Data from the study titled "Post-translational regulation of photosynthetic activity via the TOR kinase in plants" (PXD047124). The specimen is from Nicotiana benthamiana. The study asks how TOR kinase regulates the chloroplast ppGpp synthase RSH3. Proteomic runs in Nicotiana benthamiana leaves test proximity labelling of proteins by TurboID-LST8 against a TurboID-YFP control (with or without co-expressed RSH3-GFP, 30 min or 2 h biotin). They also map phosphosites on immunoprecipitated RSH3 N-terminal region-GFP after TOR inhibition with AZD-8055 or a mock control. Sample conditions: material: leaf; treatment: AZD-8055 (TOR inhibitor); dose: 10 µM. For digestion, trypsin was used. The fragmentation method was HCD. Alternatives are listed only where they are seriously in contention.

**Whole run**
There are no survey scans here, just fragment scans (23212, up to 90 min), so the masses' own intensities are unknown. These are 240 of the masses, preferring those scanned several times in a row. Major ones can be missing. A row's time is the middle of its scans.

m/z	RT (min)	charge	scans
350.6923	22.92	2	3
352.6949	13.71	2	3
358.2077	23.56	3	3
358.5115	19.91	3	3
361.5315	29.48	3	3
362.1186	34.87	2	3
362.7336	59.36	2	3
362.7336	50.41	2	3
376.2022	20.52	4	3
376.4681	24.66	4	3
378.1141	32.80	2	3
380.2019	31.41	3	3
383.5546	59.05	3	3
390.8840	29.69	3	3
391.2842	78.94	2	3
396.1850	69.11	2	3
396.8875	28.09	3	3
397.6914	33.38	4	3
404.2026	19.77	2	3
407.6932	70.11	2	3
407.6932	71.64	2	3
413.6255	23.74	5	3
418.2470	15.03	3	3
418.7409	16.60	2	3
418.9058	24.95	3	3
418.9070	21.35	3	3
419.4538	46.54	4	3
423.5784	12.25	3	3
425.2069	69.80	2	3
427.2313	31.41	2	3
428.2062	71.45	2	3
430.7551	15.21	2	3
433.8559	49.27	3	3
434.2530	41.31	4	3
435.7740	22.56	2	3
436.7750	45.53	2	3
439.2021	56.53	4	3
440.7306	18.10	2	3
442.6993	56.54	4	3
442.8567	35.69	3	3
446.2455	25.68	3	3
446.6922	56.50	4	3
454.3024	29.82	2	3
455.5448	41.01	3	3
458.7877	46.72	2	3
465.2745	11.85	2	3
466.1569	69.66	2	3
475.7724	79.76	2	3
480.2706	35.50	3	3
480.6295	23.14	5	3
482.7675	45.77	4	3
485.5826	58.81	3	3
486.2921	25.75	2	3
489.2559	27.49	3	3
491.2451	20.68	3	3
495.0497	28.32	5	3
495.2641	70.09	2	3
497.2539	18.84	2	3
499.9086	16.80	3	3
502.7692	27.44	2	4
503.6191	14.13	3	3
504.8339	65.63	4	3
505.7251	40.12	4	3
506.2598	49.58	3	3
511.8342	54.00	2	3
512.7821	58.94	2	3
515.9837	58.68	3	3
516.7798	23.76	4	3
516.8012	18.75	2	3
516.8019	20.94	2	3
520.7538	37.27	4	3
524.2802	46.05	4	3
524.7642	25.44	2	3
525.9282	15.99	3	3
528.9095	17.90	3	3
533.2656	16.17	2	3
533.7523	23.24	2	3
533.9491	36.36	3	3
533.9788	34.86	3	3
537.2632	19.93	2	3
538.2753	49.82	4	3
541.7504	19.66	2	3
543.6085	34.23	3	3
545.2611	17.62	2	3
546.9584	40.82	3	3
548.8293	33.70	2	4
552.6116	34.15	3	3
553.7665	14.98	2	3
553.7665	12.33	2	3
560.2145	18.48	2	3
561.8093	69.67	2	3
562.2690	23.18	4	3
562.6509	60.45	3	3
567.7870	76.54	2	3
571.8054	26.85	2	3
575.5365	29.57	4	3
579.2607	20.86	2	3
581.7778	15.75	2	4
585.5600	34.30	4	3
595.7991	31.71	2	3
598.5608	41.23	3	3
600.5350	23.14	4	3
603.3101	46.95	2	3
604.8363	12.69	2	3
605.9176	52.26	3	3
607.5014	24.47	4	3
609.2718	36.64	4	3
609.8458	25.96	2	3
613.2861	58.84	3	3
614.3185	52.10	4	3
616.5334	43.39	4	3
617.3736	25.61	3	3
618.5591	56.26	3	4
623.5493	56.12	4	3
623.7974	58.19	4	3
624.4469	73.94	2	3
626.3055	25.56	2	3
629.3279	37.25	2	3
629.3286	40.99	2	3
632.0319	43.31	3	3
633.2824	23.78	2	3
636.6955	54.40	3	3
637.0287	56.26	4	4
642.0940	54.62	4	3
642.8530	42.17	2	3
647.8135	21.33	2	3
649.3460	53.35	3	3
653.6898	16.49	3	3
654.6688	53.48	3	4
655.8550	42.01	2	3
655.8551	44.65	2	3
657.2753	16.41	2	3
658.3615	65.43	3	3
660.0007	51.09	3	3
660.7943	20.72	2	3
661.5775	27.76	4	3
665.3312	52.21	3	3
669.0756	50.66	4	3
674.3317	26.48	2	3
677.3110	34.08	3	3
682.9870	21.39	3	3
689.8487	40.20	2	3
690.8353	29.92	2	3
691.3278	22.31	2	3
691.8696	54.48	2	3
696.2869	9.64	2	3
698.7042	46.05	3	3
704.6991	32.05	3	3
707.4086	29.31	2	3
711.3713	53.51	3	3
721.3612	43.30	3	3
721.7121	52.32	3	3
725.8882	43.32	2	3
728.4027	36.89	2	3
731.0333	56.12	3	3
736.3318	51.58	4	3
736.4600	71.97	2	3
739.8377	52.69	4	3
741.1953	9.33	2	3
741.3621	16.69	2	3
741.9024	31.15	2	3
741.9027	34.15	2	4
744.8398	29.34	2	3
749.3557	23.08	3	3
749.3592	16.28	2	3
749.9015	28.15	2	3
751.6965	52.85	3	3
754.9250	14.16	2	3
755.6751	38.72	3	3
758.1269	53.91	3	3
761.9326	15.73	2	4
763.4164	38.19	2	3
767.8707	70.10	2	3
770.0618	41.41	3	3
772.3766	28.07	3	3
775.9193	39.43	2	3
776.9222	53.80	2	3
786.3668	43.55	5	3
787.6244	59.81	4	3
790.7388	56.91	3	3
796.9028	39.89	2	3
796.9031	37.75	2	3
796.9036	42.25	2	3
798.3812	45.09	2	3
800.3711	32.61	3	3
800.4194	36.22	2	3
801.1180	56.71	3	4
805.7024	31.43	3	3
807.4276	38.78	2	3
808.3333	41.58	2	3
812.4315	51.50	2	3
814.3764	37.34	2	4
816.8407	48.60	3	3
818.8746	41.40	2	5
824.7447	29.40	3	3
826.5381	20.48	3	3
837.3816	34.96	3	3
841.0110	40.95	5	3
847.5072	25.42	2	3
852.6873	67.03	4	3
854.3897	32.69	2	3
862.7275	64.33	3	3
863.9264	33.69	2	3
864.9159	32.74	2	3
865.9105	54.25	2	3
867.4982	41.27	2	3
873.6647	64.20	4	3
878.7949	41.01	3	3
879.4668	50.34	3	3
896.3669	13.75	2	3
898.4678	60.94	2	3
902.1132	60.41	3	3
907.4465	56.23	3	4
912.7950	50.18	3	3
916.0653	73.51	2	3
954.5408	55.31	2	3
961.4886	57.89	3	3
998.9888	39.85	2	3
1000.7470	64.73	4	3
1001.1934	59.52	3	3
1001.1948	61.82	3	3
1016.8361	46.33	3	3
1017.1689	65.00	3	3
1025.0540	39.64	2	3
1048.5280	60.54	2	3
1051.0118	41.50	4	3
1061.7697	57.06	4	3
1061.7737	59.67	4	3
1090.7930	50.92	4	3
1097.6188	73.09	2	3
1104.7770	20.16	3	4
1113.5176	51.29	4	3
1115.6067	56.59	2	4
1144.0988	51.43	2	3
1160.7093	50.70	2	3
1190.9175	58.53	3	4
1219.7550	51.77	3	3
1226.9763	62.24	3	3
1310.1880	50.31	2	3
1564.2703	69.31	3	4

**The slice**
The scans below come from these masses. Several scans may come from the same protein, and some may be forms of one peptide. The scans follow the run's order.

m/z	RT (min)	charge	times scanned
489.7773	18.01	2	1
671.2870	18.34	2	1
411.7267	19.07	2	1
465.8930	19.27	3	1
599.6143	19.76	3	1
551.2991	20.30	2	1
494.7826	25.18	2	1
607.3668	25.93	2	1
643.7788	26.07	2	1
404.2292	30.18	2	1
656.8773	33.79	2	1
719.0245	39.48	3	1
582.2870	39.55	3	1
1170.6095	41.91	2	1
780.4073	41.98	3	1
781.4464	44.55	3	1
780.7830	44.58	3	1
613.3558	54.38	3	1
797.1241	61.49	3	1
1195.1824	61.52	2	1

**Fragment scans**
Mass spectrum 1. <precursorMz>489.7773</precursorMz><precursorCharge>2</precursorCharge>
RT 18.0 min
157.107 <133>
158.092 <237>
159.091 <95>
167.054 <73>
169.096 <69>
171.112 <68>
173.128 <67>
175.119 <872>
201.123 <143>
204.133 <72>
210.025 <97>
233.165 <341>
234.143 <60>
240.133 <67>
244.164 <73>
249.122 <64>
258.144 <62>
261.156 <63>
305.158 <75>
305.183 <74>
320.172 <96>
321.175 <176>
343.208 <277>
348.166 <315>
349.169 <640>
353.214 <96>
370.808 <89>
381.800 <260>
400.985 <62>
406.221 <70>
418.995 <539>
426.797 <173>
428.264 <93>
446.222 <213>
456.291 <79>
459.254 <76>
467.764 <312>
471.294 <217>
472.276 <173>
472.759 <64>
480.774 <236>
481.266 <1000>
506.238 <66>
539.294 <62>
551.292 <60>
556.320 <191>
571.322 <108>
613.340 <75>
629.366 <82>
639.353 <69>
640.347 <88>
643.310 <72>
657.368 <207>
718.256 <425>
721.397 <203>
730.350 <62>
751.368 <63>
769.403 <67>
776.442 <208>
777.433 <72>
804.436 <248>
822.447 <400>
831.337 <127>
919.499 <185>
Peak annotations: {"y1 +R": 175.119, "y4 +QTF": 551.292, "y6 +GL": 721.397, "y7 +T": 822.447, "b4": 428.264, "b5 +Q": 556.320, "b6 +T": 657.368, "b7 +F": 804.436, "y1-H2O": 157.107, "y1-NH3": 158.092, "y2-NH3": 305.158, "b5-NH3": 539.294, "b6-H2O": 639.353, "b6-NH3": 640.347, "a7": 776.442, "parent-H2O++": 480.774, "parent-NH3++": 481.266}
What it could be:
- RTGLQTFR (99%)
Source protein: Coatomer subunit alpha (LOC104241265, A0A1U7XY02, Nicotiana sylvestris)

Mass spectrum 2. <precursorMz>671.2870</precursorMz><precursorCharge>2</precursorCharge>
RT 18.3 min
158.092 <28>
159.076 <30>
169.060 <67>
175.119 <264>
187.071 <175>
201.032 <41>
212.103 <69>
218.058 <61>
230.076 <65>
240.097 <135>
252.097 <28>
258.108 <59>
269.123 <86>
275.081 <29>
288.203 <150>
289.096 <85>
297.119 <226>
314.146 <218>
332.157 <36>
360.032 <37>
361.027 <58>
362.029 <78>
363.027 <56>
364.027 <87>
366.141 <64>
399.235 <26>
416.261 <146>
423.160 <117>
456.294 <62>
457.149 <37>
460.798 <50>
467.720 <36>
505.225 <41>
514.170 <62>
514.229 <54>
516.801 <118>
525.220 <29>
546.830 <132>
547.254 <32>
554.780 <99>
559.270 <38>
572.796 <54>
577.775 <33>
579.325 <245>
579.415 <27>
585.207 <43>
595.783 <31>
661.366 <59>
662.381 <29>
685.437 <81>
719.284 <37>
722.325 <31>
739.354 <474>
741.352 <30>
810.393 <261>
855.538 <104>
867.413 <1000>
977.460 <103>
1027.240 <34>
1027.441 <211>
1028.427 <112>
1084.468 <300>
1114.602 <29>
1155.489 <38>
Peak annotations: {"y1 +R": 175.119, "y2 +I": 288.203, "y3 +Q": 416.261, "y4 +Y": 579.325, "y5 +C[Carbamidomethyl]": 739.354, "y6 +A": 810.393, "y7 +G": 867.413, "y8 +C[Carbamidomethyl]": 1027.441, "y8++": 514.229, "y9 +G": 1084.468, "b2 +EG": 187.071, "b3 +A": 258.108, "y1-NH3": 158.092, "y3-NH3": 399.235, "y5-NH3": 722.325, "b2-H2O": 169.060, "b3-H2O": 240.097, "b4-H2O": 297.119, "b5-H2O": 457.149, "b6-H2O": 514.170, "b7-H2O": 585.207, "a2": 159.076, "int. GC[Carbamidomethyl]": 218.058, "int. GC[Carbamidomethyl]G": 275.081, "int. AGC[Carbamidomethyl]": 289.096}
What it could be:
- EGAGC[Carbamidomethyl]GAC[Carbamidomethyl]YQIR (99%)
Source protein: Expansin-like A2 (LOC104219177, A0A1U7W0E6, Nicotiana sylvestris)

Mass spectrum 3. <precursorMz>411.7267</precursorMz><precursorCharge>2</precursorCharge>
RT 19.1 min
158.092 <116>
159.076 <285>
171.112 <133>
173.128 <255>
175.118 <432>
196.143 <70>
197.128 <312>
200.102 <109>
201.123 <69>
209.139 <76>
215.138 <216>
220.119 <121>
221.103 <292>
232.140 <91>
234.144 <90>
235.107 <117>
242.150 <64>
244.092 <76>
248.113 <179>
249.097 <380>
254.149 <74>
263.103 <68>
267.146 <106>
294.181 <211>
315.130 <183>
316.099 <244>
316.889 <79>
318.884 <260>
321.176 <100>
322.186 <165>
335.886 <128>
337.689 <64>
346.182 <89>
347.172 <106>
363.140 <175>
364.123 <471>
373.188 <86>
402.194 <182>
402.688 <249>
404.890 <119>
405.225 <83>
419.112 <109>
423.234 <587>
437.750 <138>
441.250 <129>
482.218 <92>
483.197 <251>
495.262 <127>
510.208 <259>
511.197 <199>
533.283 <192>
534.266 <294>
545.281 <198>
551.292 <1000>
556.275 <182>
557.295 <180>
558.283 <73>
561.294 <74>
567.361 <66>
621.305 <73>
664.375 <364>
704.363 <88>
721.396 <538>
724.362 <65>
Against scan 1, the neutral mass is about 156.10 Da lighter. The peaks in common include scan 1's y1, y4 and y6.
Peak annotations: {"y1 +R": 175.118, "y2 +F": 322.186, "y3 +T": 423.234, "y4 +Q": 551.292, "y5 +L": 664.375, "y6 +G": 721.396, "b2 +TG": 159.076, "y1-NH3": 158.092, "y3-H2O": 405.225, "y4-H2O": 533.283, "y4-NH3": 534.266, "y4-H2O++": 267.146, "b3-H2O": 254.149}
What it could be:
- TGLQTFR (99%)
Source protein: Coatomer subunit alpha (LOC104241265, A0A1U7XY02, Nicotiana sylvestris)

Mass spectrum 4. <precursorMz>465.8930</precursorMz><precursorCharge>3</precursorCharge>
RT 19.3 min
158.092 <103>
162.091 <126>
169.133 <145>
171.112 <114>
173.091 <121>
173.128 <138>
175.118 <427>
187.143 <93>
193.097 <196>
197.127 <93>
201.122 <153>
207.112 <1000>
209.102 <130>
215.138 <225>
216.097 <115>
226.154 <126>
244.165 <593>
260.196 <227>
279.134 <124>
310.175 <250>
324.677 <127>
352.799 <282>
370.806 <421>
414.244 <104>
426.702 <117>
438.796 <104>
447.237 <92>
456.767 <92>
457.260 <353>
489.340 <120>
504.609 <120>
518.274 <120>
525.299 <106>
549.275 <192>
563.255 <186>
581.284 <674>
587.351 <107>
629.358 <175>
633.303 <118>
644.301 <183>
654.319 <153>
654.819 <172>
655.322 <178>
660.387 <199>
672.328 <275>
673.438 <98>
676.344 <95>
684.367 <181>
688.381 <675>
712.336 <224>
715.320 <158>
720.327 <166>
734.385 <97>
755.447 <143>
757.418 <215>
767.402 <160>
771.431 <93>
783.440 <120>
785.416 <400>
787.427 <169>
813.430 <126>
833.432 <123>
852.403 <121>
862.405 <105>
Peak annotations: {"y2 +YK": 310.175, "y3 +H": 447.237, "y4 +A": 518.274, "y5 +D": 633.303, "y6 +S": 720.327, "y10++": 581.284, "y11++ +F": 654.819, "b5": 563.255, "b6 +I": 676.344, "a2": 207.112, "y11++ isotope": 655.322}
What it could be:
- SFGRDISDAHYK (99%)
Source protein: Glutamine synthetase (LOC107766022, A0A1S3XKM0, Nicotiana tabacum)

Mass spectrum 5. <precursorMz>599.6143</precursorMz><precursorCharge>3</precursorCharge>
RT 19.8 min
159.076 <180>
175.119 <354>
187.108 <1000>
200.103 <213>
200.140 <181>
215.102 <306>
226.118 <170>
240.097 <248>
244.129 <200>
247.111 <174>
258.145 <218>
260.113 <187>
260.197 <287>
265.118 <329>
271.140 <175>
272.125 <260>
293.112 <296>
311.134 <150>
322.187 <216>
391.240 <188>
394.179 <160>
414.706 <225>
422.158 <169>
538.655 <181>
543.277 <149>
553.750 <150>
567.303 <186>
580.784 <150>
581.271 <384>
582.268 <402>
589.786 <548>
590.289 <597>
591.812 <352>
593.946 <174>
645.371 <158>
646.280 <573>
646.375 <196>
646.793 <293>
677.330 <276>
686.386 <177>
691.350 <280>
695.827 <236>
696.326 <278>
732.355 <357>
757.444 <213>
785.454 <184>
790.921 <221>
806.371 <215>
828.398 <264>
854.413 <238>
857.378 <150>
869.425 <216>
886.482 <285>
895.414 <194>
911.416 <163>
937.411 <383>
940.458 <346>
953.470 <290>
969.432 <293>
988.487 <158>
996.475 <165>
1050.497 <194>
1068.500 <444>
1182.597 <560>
Peak annotations: {"y6": 691.350, "y7 +H": 828.398, "y7++": 414.706, "b2 +K[Methyl]G": 200.140, "b6": 677.330, "b8 +YE": 969.432, "b9++ +H": 553.750, "b10++ +G": 582.268, "b11++ +Q": 646.280, "b12++ +V": 695.827, "y2-H2O": 258.145, "parent-NH3+++": 593.946, "b12++ isotope": 696.326}
What it could be:
- K[Methyl]GYAENYEHGQVMEK (40%)
- KGYAE[Methyl]NYEHGQVMEK (40%)
Source protein: Protein FLX-like 1 (LOC104226908, A0A1U7WJ63, Nicotiana sylvestris), if the peptide is right

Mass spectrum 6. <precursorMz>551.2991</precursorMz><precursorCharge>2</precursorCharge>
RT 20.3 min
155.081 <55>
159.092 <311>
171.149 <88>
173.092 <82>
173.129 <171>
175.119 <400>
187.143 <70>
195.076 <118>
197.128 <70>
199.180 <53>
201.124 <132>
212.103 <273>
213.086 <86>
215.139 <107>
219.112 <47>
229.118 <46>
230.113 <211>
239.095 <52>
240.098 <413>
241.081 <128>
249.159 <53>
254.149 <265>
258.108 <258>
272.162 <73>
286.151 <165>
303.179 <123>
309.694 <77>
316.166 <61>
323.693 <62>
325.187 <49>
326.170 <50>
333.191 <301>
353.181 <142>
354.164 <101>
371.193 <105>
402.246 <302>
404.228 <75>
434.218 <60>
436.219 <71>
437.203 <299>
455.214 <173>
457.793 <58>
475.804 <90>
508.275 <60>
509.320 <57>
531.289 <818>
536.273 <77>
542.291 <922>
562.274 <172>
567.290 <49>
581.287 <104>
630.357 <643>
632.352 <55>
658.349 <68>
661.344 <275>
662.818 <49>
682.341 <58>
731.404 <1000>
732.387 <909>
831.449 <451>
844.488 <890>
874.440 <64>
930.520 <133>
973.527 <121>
Peak annotations: {"y1 +R": 175.119, "y2 +Q": 303.179, "y3 +V": 402.246, "y4 +E": 531.289, "y5 +V": 630.357, "y6 +T": 731.404, "y7 +L": 844.488, "y8 +E": 973.527, "b2 +QE": 258.108, "b3 +L": 371.193, "y2-NH3": 286.151, "b2-H2O": 240.098, "b2-NH3": 241.081, "b3-H2O": 353.181, "b3-NH3": 354.164, "b4-NH3": 455.214, "b6-H2O": 682.341, "a2": 230.113, "parent-H2O++": 542.291, "int. TV-CO": 173.129, "int. LT-CO": 187.143, "int. LT-H2O": 197.128, "int. TV": 201.124, "int. LT": 215.139, "int. VE": 229.118}
What it could be:
- QELTVEVQR (99%)
Source protein: Protein FLX-like 1 (LOC104226908, A0A1U7WJ63, Nicotiana sylvestris)
Likely co-fragmented peptide: ATVVAVQQMR, 2+, precursor 551.81. Ions: b2 173.092, b3 272.162, y3 434.218, y4 562.274, y5 661.344, y6 732.387, y7 831.449, y8 930.520

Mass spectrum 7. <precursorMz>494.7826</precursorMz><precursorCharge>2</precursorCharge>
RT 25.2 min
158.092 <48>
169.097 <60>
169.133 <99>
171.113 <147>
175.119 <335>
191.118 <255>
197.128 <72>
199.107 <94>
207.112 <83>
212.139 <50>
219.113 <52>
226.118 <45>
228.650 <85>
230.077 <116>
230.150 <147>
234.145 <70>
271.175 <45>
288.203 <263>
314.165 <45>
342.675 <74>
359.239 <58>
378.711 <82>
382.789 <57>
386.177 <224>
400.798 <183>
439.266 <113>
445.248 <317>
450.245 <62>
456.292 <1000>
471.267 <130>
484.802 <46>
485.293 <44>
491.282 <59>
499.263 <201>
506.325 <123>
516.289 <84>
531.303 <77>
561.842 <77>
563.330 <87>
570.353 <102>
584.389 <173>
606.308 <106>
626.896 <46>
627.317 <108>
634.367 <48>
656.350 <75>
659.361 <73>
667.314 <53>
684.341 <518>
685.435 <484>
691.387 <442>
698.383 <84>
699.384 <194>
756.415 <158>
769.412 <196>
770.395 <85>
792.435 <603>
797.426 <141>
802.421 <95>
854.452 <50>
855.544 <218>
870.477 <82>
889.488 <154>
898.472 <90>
Peak annotations: {"y1 +R": 175.119, "y3 +QF": 450.245, "y4 +L": 563.330, "y5 +A": 634.367, "y6 +G": 691.387, "y7 +T": 792.435, "y8 +P": 889.488, "y8++": 445.248, "b2 +VP": 197.128, "y1-NH3": 158.092, "b8-NH3": 797.426, "a2": 169.133}
What it could be:
- VPTGALQFR (99%)
Source protein: Expansin-like A2 (LOC104219177, A0A1U7W0E6, Nicotiana sylvestris)

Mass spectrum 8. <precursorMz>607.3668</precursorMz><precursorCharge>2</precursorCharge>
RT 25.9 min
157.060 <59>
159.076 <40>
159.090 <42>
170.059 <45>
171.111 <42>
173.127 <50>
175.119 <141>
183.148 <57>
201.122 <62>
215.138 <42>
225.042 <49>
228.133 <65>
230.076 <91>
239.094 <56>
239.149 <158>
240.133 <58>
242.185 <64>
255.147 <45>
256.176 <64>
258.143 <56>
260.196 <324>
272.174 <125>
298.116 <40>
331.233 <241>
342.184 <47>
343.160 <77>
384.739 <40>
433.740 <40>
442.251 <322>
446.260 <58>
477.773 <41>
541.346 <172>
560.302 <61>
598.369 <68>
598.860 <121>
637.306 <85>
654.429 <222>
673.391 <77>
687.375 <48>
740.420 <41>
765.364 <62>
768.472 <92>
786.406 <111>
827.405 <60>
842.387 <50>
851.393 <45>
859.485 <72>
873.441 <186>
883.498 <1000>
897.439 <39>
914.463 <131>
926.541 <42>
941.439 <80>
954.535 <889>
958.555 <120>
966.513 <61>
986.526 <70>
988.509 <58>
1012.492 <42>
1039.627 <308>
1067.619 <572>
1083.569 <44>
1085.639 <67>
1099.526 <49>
Peak annotations: {"y2 +LK": 260.196, "y3 +A": 331.233, "y4 +D": 446.260, "y5 +N": 560.302, "y6 +L": 673.391, "y8 +SV": 859.485, "y9 +V": 958.555, "b2 +VR": 256.176, "b5 +VSV": 541.346, "b6 +L": 654.429, "b7 +N": 768.472, "b7++": 384.739, "b8 +D": 883.498, "b8++": 442.251, "b9 +A": 954.535, "b9++": 477.773, "b10 +L": 1067.619, "y2-H2O": 242.185, "b2-NH3": 239.149, "b8-NH3++": 433.740, "a9": 926.541, "a10": 1039.627, "int. LN": 228.133, "int. ND": 230.076, "int. LND": 343.160}
What it could be:
- VRVSVLNDALK (99%)
Source protein: Small ribosomal subunit protein uS8c (LOC104246267, A0A1U7YEG5, Nicotiana sylvestris)

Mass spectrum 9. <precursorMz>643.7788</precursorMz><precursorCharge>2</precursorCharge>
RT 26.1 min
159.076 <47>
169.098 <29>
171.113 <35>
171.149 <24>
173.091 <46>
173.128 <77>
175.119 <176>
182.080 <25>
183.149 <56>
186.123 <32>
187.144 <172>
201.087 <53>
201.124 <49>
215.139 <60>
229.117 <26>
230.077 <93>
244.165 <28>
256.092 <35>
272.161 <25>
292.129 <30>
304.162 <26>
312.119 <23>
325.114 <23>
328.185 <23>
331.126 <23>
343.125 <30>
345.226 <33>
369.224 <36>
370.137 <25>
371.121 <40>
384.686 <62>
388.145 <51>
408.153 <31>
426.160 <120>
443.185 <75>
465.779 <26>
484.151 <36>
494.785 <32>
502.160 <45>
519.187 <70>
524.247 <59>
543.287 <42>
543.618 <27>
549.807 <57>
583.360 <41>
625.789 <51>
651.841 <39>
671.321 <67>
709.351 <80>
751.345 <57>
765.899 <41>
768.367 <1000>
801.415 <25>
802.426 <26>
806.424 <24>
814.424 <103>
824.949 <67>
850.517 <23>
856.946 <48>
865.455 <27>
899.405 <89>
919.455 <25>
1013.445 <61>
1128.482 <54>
Peak annotations: {"y1 +R": 175.119, "y2 +E": 304.162, "y4 +GY": 524.247, "y5 +F": 671.321, "y6 +P": 768.367, "y6++": 384.686, "y7 +M": 899.405, "y8 +N": 1013.445, "y9 +D": 1128.482, "b2 +GT": 159.076, "b4 +DN": 388.145, "b5 +M": 519.187, "y6-NH3": 751.345, "b3-H2O": 256.092, "b4-H2O": 370.137, "b4-NH3": 371.121, "b5-NH3": 502.160, "int. DN": 230.077, "int. TDN": 331.126}
What it could be:
- GTDNMPFGYER (99%)
Source protein: Serine/arginine-rich splicing factor RS31 isoform X1 (LOC107797842, A0A1S4AHX1, Nicotiana tabacum)

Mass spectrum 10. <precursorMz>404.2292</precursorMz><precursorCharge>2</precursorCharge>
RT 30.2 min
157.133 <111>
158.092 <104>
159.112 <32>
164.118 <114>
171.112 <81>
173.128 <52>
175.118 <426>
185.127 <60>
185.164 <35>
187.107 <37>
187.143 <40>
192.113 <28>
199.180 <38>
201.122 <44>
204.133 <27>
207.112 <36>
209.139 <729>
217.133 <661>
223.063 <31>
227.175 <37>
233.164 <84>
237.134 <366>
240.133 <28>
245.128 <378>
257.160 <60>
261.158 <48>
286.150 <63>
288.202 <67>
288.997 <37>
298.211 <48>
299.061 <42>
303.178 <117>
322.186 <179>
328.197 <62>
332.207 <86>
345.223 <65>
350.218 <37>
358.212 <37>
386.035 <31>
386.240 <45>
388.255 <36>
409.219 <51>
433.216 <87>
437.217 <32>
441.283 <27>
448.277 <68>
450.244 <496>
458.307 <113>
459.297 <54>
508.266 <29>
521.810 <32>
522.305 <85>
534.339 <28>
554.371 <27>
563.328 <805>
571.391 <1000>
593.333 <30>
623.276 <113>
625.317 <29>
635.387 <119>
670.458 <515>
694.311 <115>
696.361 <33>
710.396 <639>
Peak annotations: no assignments
What it could be: unknown
Several fragments fit a peptide of similar m/z: HVLLAVR, 2+, precursor 404.26. Ions: y1 175.118, b2 237.134, y3 345.223, b3 350.218, y4 458.307, b5 534.339, y5 571.391, y6 670.458

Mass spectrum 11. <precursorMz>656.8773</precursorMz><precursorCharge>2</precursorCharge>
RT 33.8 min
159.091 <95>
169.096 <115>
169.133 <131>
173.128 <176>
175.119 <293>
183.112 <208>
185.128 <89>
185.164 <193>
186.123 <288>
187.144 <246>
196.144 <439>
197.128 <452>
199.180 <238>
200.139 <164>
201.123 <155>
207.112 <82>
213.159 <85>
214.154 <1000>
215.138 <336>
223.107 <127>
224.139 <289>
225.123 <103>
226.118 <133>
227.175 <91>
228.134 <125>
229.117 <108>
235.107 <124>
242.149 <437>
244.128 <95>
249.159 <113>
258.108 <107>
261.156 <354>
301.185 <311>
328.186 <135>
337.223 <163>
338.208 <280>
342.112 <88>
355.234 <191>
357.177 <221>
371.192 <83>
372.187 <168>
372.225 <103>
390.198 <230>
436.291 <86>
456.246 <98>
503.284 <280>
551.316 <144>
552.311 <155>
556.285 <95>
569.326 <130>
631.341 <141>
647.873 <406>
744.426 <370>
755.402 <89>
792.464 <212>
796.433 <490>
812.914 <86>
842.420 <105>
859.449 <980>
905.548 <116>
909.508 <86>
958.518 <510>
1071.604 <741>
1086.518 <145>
Peak annotations: {"y2 +NK": 261.156, "y3 +E": 390.198, "y4 +I": 503.284, "y5 +Q": 631.341, "y6 +L": 744.426, "y7 +D": 859.449, "y8 +V": 958.518, "y9 +L": 1071.604, "b2 +QI": 242.149, "b3 +L": 355.234, "b5 +VD": 569.326, "y2-NH3": 244.128, "y3-H2O": 372.187, "y7-NH3": 842.420, "b2-H2O": 224.139, "b2-NH3": 225.123, "b3-H2O": 337.223, "b3-NH3": 338.208, "b4-H2O": 436.291, "b5-H2O": 551.316, "b7-H2O": 792.464, "b8-H2O": 905.548, "a2": 214.154, "parent-H2O++": 647.873, "int. LV-CO": 185.164, "int. IL-CO": 199.180, "int. DL-CO": 201.123, "int. LV": 213.159, "int. IL": 227.175, "int. DL": 229.117, "int. LVD": 328.186, "int. DLQ": 357.177, "int. QIE": 371.192, "int. VDLQ": 456.246}
What it could be:
- QILVDLQIENK (99%)
Source protein: 30S ribosomal protein S13, chloroplastic-like (LOC107812601, A0A1S4BWG5, Nicotiana tabacum)

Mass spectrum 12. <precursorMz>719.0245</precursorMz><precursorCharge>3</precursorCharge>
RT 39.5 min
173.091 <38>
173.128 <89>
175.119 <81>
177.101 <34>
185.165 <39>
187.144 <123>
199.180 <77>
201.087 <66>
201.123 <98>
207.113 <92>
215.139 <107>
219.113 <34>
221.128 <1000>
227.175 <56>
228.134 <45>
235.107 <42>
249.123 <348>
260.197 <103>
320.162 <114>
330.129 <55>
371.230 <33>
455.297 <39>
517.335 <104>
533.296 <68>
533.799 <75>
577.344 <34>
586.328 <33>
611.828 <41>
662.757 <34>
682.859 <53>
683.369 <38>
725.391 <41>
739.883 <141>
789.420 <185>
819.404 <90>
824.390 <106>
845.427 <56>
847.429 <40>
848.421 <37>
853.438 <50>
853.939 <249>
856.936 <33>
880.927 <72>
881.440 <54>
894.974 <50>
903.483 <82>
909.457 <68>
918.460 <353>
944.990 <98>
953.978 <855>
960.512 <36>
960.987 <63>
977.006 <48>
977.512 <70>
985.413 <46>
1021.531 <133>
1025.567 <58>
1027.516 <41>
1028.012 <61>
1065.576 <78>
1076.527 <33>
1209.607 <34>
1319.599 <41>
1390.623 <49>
Peak annotations: no assignments
What it could be: no peptide assigned

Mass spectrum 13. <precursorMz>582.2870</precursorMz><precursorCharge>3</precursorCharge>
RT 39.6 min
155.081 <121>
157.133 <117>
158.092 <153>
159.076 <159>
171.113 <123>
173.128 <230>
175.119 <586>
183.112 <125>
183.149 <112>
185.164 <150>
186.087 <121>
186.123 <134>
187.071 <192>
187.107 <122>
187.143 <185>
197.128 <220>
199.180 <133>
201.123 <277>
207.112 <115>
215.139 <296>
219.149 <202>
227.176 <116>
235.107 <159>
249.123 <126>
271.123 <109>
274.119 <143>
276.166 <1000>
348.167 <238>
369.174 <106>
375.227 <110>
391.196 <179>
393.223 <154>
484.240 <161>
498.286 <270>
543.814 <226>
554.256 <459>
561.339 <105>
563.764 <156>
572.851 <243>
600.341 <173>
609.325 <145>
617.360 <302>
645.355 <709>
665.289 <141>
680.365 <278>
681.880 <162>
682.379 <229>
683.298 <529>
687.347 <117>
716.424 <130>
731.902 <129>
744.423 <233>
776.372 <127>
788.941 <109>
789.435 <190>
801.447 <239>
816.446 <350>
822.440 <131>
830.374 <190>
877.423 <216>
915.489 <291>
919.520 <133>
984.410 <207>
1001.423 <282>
Peak annotations: {"y1 +R": 175.119, "y2 +T": 276.166, "y3 +D": 391.196, "y4 +Y": 554.256, "y5 +E": 683.298, "y6 +F": 830.374, "y8 +GN": 1001.423, "b4": 498.286, "b5 +F": 645.355, "b6 +V": 744.423, "b7 +G": 801.447, "b8 +N": 915.489, "y1-NH3": 158.092, "y5-H2O": 665.289, "y8-NH3": 984.410, "b2-NH3": 271.123, "a5": 617.360, "a6": 716.424}
What it could be:
- MRPIFVGNFEYDTR (99%)
Source protein: Serine/arginine-rich splicing factor RS31 isoform X1 (LOC107797842, A0A1S4AHX1, Nicotiana tabacum)

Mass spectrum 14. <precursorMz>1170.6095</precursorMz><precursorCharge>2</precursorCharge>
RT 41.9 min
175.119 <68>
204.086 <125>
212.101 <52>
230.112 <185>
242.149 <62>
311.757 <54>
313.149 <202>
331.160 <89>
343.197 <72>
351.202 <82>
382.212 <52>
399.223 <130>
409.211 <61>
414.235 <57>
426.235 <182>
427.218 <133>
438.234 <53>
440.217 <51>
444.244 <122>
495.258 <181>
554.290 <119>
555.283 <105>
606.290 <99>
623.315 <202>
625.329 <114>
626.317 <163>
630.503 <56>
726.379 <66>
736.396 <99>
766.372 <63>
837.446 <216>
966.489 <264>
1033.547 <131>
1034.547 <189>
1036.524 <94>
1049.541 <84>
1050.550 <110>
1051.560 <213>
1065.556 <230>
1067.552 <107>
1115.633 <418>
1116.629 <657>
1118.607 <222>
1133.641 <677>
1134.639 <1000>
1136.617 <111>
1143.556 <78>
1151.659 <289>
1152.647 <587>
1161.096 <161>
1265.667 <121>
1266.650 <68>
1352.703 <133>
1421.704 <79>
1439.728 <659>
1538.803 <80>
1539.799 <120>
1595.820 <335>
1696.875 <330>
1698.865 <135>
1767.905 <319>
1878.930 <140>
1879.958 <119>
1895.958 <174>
Peak annotations: {"y3 +GFK": 351.202, "y4 +S": 438.234, "y5 +G": 495.258, "y6 +Q": 623.315, "y7 +I": 736.396, "y8 +T": 837.446, "y9 +E": 966.489, "y10 +V": 1065.556, "y12 +SL": 1265.667, "y13 +S": 1352.703, "y14 +S": 1439.728, "y15 +V": 1538.803, "y16 +G": 1595.820, "y17 +T": 1696.875, "y18 +A": 1767.905, "y19 +Q": 1895.958, "b2 +QT": 230.112, "b3 +T": 331.160, "b4 +I": 444.244, "y6-NH3": 606.290, "y19-NH3": 1878.930, "b2-H2O": 212.101, "b3-H2O": 313.149, "b4-H2O": 426.235, "b4-NH3": 427.218, "b5-H2O": 554.290, "b5-NH3": 555.283, "b6-H2O": 625.329, "b6-NH3": 626.317, "b7-H2O": 726.379, "b12-H2O": 1143.556, "parent-H2O++": 1161.096, "int. IQ": 242.149, "int. TIQ": 343.197, "int. TIQA": 414.235, "y15 isotope": 1539.799}
What it could be:
- QTTIQATGVSSSLVETIQGSGFK as its M+1 isotope (99%)
Source protein: Uncharacterized protein LOC104234857 (LOC104234857, A0A1U7XJX7, Nicotiana sylvestris)

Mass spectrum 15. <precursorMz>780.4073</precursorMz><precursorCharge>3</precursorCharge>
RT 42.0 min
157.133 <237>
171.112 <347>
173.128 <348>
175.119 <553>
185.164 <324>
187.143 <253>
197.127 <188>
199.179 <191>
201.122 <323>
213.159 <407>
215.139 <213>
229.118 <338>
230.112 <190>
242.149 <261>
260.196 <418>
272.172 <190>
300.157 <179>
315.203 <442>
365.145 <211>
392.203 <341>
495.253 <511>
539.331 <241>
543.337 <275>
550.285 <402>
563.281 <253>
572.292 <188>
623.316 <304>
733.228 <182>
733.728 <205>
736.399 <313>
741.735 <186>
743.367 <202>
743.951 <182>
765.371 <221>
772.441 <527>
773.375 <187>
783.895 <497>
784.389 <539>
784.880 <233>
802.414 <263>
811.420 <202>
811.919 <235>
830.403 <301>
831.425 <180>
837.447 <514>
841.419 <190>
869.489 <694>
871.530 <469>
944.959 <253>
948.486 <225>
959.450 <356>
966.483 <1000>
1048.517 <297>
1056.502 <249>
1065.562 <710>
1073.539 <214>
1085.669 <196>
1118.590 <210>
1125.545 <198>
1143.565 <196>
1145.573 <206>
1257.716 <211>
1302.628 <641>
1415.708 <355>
Peak annotations: {"y5": 495.253, "y6 +Q": 623.316, "y7 +I": 736.399, "y8 +T": 837.447, "y9 +E": 966.483, "y10 +V": 1065.562, "y19++": 948.486, "b2 +QT": 230.112, "y10-NH3": 1048.517, "b8-NH3": 784.389, "b12-H2O": 1143.565}
What it could be:
- QTTIQATGVSSSLVETIQGSGFK (90%)
Source protein: Uncharacterized protein LOC104234857 (LOC104234857, A0A1U7XJX7, Nicotiana sylvestris)

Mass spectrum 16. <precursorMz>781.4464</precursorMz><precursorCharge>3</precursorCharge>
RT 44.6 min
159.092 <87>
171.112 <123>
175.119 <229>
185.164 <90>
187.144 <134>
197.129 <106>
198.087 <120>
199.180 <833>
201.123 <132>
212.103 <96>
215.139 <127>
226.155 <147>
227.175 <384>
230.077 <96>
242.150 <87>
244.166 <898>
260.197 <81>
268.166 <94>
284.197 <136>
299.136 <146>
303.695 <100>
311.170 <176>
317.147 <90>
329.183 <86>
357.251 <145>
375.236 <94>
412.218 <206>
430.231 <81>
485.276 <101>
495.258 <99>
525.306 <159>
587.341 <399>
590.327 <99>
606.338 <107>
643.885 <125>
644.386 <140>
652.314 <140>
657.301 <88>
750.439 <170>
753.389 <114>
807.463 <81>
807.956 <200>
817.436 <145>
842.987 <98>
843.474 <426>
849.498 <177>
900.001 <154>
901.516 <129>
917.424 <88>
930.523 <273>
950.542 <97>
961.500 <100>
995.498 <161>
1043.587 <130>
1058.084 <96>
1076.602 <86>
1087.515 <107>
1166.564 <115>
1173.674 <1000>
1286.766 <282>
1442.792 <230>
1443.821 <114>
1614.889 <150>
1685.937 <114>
Peak annotations: {"y2 +PK": 244.166, "y3 +L": 357.251, "y7": 849.498, "y10 +PNI": 1173.674, "y10++": 587.341, "y11 +L": 1286.766, "y11++": 643.885, "y14++ +GGV": 750.439, "y15 +N[Deamidated]": 1614.889, "y15++": 807.956, "y16 +A": 1685.937, "y16++": 843.474, "y17++ +I": 900.001, "y18++ +T": 950.542, "y21++ +GSA": 1058.084, "b2 +LL": 227.175, "b3 +G": 284.197, "y2-H2O": 226.155, "b6-H2O": 525.306, "a2": 199.180, "int. LG": 171.112, "int. TI-CO": 187.144, "int. TI-H2O": 197.129, "int. PN": 212.103, "int. TI": 215.139, "int. N[Deamidated]GG": 230.077, "int. GSAT": 317.147, "int. LGSA": 329.183, "y11++ isotope": 644.386}
What it could be:
- LLGSATIAN[Deamidated]GGVLPNIHQNLLPK as its M+1 isotope (90%)
Source protein: Histone H2A (LOC107800861, A0A1S4ASD1, Nicotiana tabacum)

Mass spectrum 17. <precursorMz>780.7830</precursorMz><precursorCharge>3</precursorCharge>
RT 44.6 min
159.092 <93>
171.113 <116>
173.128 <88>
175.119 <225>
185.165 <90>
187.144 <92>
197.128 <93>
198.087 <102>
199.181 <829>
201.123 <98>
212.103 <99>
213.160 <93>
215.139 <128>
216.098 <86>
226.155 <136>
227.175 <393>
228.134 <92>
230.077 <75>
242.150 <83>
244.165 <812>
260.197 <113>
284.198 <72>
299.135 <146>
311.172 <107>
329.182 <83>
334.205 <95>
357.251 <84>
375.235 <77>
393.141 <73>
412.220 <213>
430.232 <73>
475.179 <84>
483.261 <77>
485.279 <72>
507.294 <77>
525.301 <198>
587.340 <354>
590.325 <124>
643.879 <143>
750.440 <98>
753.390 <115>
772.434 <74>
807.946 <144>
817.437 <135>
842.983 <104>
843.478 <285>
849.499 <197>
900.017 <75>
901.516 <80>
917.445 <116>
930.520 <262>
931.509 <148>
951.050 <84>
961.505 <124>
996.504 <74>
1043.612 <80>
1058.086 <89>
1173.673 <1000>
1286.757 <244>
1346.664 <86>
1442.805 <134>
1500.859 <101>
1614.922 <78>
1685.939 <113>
Peak annotations: {"y2 +PK": 244.165, "y3 +L": 357.251, "y7": 849.499, "y10 +PNI": 1173.673, "y10++": 587.340, "y11 +L": 1286.757, "y11++": 643.879, "y14++ +GGV": 750.440, "y16++ +AN": 842.983, "b2 +LL": 227.175, "b3 +G": 284.198, "y2-H2O": 226.155, "b6-H2O": 525.301, "a2": 199.181, "int. LG": 171.113, "int. VL-CO": 185.165, "int. TI-CO": 187.144, "int. TI-H2O": 197.128, "int. GSA-H2O": 198.087, "int. PN": 212.103, "int. VL": 213.160, "int. TI": 215.139, "int. GSA": 216.098, "int. NI": 228.134, "int. LGSA": 329.182}
What it could be:
- LLGSATIANGGVLPNIHQNLLPK (90%)
Source protein: Histone H2A (LOC107800861, A0A1S4ASD1, Nicotiana tabacum)

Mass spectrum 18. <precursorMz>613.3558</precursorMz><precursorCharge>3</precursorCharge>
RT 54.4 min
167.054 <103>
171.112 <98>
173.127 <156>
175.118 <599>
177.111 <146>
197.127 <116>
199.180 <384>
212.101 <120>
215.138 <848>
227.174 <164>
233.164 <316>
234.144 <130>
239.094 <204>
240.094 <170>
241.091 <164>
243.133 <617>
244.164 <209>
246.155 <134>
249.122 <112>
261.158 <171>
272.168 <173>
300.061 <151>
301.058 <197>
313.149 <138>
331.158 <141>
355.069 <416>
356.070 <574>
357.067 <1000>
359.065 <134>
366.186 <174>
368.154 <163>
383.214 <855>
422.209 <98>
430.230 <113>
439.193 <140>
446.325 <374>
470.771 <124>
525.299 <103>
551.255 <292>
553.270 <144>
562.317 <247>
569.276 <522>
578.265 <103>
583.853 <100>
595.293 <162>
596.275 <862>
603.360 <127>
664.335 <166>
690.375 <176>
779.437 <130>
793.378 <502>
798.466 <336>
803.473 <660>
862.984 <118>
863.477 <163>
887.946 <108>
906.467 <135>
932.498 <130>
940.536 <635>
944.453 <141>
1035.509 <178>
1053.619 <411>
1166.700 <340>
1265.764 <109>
Peak annotations: {"y1 +R": 175.118, "y2 +P": 272.168, "y5 +AFL": 603.360, "y7 +SL": 803.473, "y8 +H": 940.536, "y8++": 470.771, "y9 +L": 1053.619, "y10 +L": 1166.700, "y10++": 583.853, "y11 +V": 1265.764, "y15++": 798.466, "y16++ +E": 862.984, "b2 +IE": 243.133, "a2": 215.138, "int. SATA": 331.158}
What it could be:
- IESATAVLLHSLAFLPR (99%)
Source protein: C-terminal binding protein AN (LOC104226077, A0A1U7WNL4, Nicotiana sylvestris)

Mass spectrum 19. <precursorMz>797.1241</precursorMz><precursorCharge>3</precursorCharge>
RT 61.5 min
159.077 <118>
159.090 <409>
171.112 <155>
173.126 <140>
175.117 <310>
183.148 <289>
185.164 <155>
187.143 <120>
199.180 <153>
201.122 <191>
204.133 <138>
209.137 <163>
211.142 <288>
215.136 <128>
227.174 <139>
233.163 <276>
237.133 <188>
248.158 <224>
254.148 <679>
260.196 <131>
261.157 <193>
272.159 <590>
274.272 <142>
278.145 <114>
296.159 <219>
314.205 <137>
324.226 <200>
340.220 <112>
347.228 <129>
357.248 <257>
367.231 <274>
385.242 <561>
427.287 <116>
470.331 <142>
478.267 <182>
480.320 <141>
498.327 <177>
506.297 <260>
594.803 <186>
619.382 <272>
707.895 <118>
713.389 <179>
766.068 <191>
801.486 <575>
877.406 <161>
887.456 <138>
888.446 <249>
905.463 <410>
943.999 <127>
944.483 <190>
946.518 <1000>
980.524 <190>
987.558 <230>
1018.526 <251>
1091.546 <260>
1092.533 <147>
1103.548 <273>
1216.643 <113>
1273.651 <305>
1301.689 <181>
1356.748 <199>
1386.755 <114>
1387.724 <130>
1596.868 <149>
Peak annotations: {"y2 +TK": 248.158, "y3 +V": 347.228, "y4 +M": 478.267, "y7 +PLL": 801.486, "y8 +W": 987.558, "y11 +GGD": 1216.643, "y12 +G": 1273.651, "y13 +L": 1386.755, "y15 +PI": 1596.868, "y18++ +PPT": 946.518, "b2 +AS": 159.077, "b3 +L": 272.159, "b4 +L": 385.242, "b5 +L": 498.327, "b3-H2O": 254.148, "b4-H2O": 367.231, "b5-H2O": 480.320, "a4": 357.248, "a5": 470.331, "int. LG": 171.112, "int. SL-CO": 173.126, "int. LP-CO": 183.148, "int. LL-CO": 199.180, "int. SL": 201.122, "int. LP": 211.142, "int. LL": 227.174, "int. PPT": 296.159, "int. SLL": 314.205, "int. LLP": 324.226, "int. SLLL": 427.287, "int. PPTPI": 506.297, "int. PPTPIL": 619.382, "immonium W": 159.090}
What it could be:
- ASLLLPPTPILGGGDWPLLMVTK (99%)
Source protein: Coatomer subunit alpha (LOC104241265, A0A1U7XY02, Nicotiana sylvestris)

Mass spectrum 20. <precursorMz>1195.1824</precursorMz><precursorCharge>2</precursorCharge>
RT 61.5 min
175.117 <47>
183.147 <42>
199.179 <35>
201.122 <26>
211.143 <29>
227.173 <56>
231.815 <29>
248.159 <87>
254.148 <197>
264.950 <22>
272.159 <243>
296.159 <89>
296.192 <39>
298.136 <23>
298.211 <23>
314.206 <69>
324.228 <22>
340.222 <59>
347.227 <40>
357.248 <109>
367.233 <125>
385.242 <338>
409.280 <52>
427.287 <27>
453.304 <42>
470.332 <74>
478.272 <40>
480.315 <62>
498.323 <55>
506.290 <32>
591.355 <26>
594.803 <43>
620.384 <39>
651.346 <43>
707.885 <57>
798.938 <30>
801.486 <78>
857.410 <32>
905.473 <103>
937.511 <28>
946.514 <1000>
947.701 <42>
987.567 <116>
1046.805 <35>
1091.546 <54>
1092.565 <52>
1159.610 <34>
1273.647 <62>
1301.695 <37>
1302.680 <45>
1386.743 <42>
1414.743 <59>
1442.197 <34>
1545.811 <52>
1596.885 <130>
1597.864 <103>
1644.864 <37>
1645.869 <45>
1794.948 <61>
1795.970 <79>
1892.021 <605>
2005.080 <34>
The same neutral mass as scan 19, in a different charge state and at about the same time. The peaks in common include scan 19's y3, y4, y7, y8, y12, y13, y15 and y18++.
Peak annotations: {"y2 +TK": 248.159, "y3 +V": 347.227, "y4 +M": 478.272, "y5 +L": 591.355, "y7 +PL": 801.486, "y8 +W": 987.567, "y10 +GD": 1159.610, "y12 +GG": 1273.647, "y13 +L": 1386.743, "y15 +PI": 1596.885, "y15++": 798.938, "y17 +PT": 1794.948, "y18 +P": 1892.021, "y18++": 946.514, "y19 +L": 2005.080, "b3 +ASL": 272.159, "b4 +L": 385.242, "b5 +L": 498.323, "y18-H2O++": 937.511, "b3-H2O": 254.148, "b4-H2O": 367.233, "b5-H2O": 480.315, "a4": 357.248, "a5": 470.332, "int. LP-CO": 183.147, "int. LL-CO": 199.179, "int. SL": 201.122, "int. LP": 211.143, "int. LL": 227.173, "int. PPT": 296.159, "int. SLL-H2O": 296.192, "int. SLL": 314.206, "int. LLP": 324.228, "int. SLLL": 427.287}
What it could be:
- ASLLLPPTPILGGGDWPLLMVTK (99%)
Source protein: Coatomer subunit alpha (LOC104241265, A0A1U7XY02, Nicotiana sylvestris)

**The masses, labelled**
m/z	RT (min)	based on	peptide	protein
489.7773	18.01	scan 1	RTGLQTFR	Coatomer subunit alpha (A0A1U7XY02)
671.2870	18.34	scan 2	EGAGC[Carbamidomethyl]GAC[Carbamidomethyl]YQIR	Expansin-like A2 (A0A1U7W0E6)
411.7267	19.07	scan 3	TGLQTFR	Coatomer subunit alpha (A0A1U7XY02)
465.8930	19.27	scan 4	SFGRDISDAHYK	Glutamine synthetase (A0A1S3XKM0)
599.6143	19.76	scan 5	K[Methyl]GYAENYEHGQVMEK (only a guess)	Protein FLX-like 1 (A0A1U7WJ63), if the peptide is right
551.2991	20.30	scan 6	QELTVEVQR	Protein FLX-like 1 (A0A1U7WJ63)
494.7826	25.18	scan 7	VPTGALQFR	Expansin-like A2 (A0A1U7W0E6)
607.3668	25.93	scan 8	VRVSVLNDALK	Small ribosomal subunit protein uS8c (A0A1U7YEG5)
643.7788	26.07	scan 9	GTDNMPFGYER	Serine/arginine-rich splicing factor RS31 isoform X1 (A0A1S4AHX1)
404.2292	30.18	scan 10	not assigned	-
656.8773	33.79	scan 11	QILVDLQIENK	30S ribosomal protein S13, chloroplastic-like (A0A1S4BWG5)
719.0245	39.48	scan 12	not assigned	-
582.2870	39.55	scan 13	MRPIFVGNFEYDTR	Serine/arginine-rich splicing factor RS31 isoform X1 (A0A1S4AHX1)
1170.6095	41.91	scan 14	QTTIQATGVSSSLVETIQGSGFK as its M+1 isotope	Uncharacterized protein LOC104234857 (A0A1U7XJX7)
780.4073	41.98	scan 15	QTTIQATGVSSSLVETIQGSGFK	Uncharacterized protein LOC104234857 (A0A1U7XJX7)
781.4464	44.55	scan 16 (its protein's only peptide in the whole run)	LLGSATIAN[Deamidated]GGVLPNIHQNLLPK as its M+1 isotope	Histone H2A (A0A1S4ASD1) (rests on one peptide)
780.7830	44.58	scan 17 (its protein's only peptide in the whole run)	LLGSATIANGGVLPNIHQNLLPK	Histone H2A (A0A1S4ASD1) (rests on one peptide)
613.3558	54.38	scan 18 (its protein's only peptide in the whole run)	IESATAVLLHSLAFLPR	C-terminal binding protein AN (A0A1U7WNL4) (rests on one peptide)
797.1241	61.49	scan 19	ASLLLPPTPILGGGDWPLLMVTK	Coatomer subunit alpha (A0A1U7XY02)
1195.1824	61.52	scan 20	ASLLLPPTPILGGGDWPLLMVTK	Coatomer subunit alpha (A0A1U7XY02)

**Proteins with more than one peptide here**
- Scans 1, 3, 19 and 20: 3 peptides of Coatomer subunit alpha (LOC104241265, A0A1U7XY02, Nicotiana sylvestris). These scans cover residues 280-287 and 793-815 of its 1218 residues.
- Scans 2 and 7: 2 peptides of Expansin-like A2 (LOC104219177, A0A1U7W0E6, Nicotiana sylvestris). These scans cover residues 67-78 and 202-210 of its 263 residues.
- Scans 9 and 13: 2 peptides of Serine/arginine-rich splicing factor RS31 isoform X1 (LOC107797842, A0A1S4AHX1, Nicotiana tabacum). These scans cover residues 1-14 and 54-64 of its 241 residues.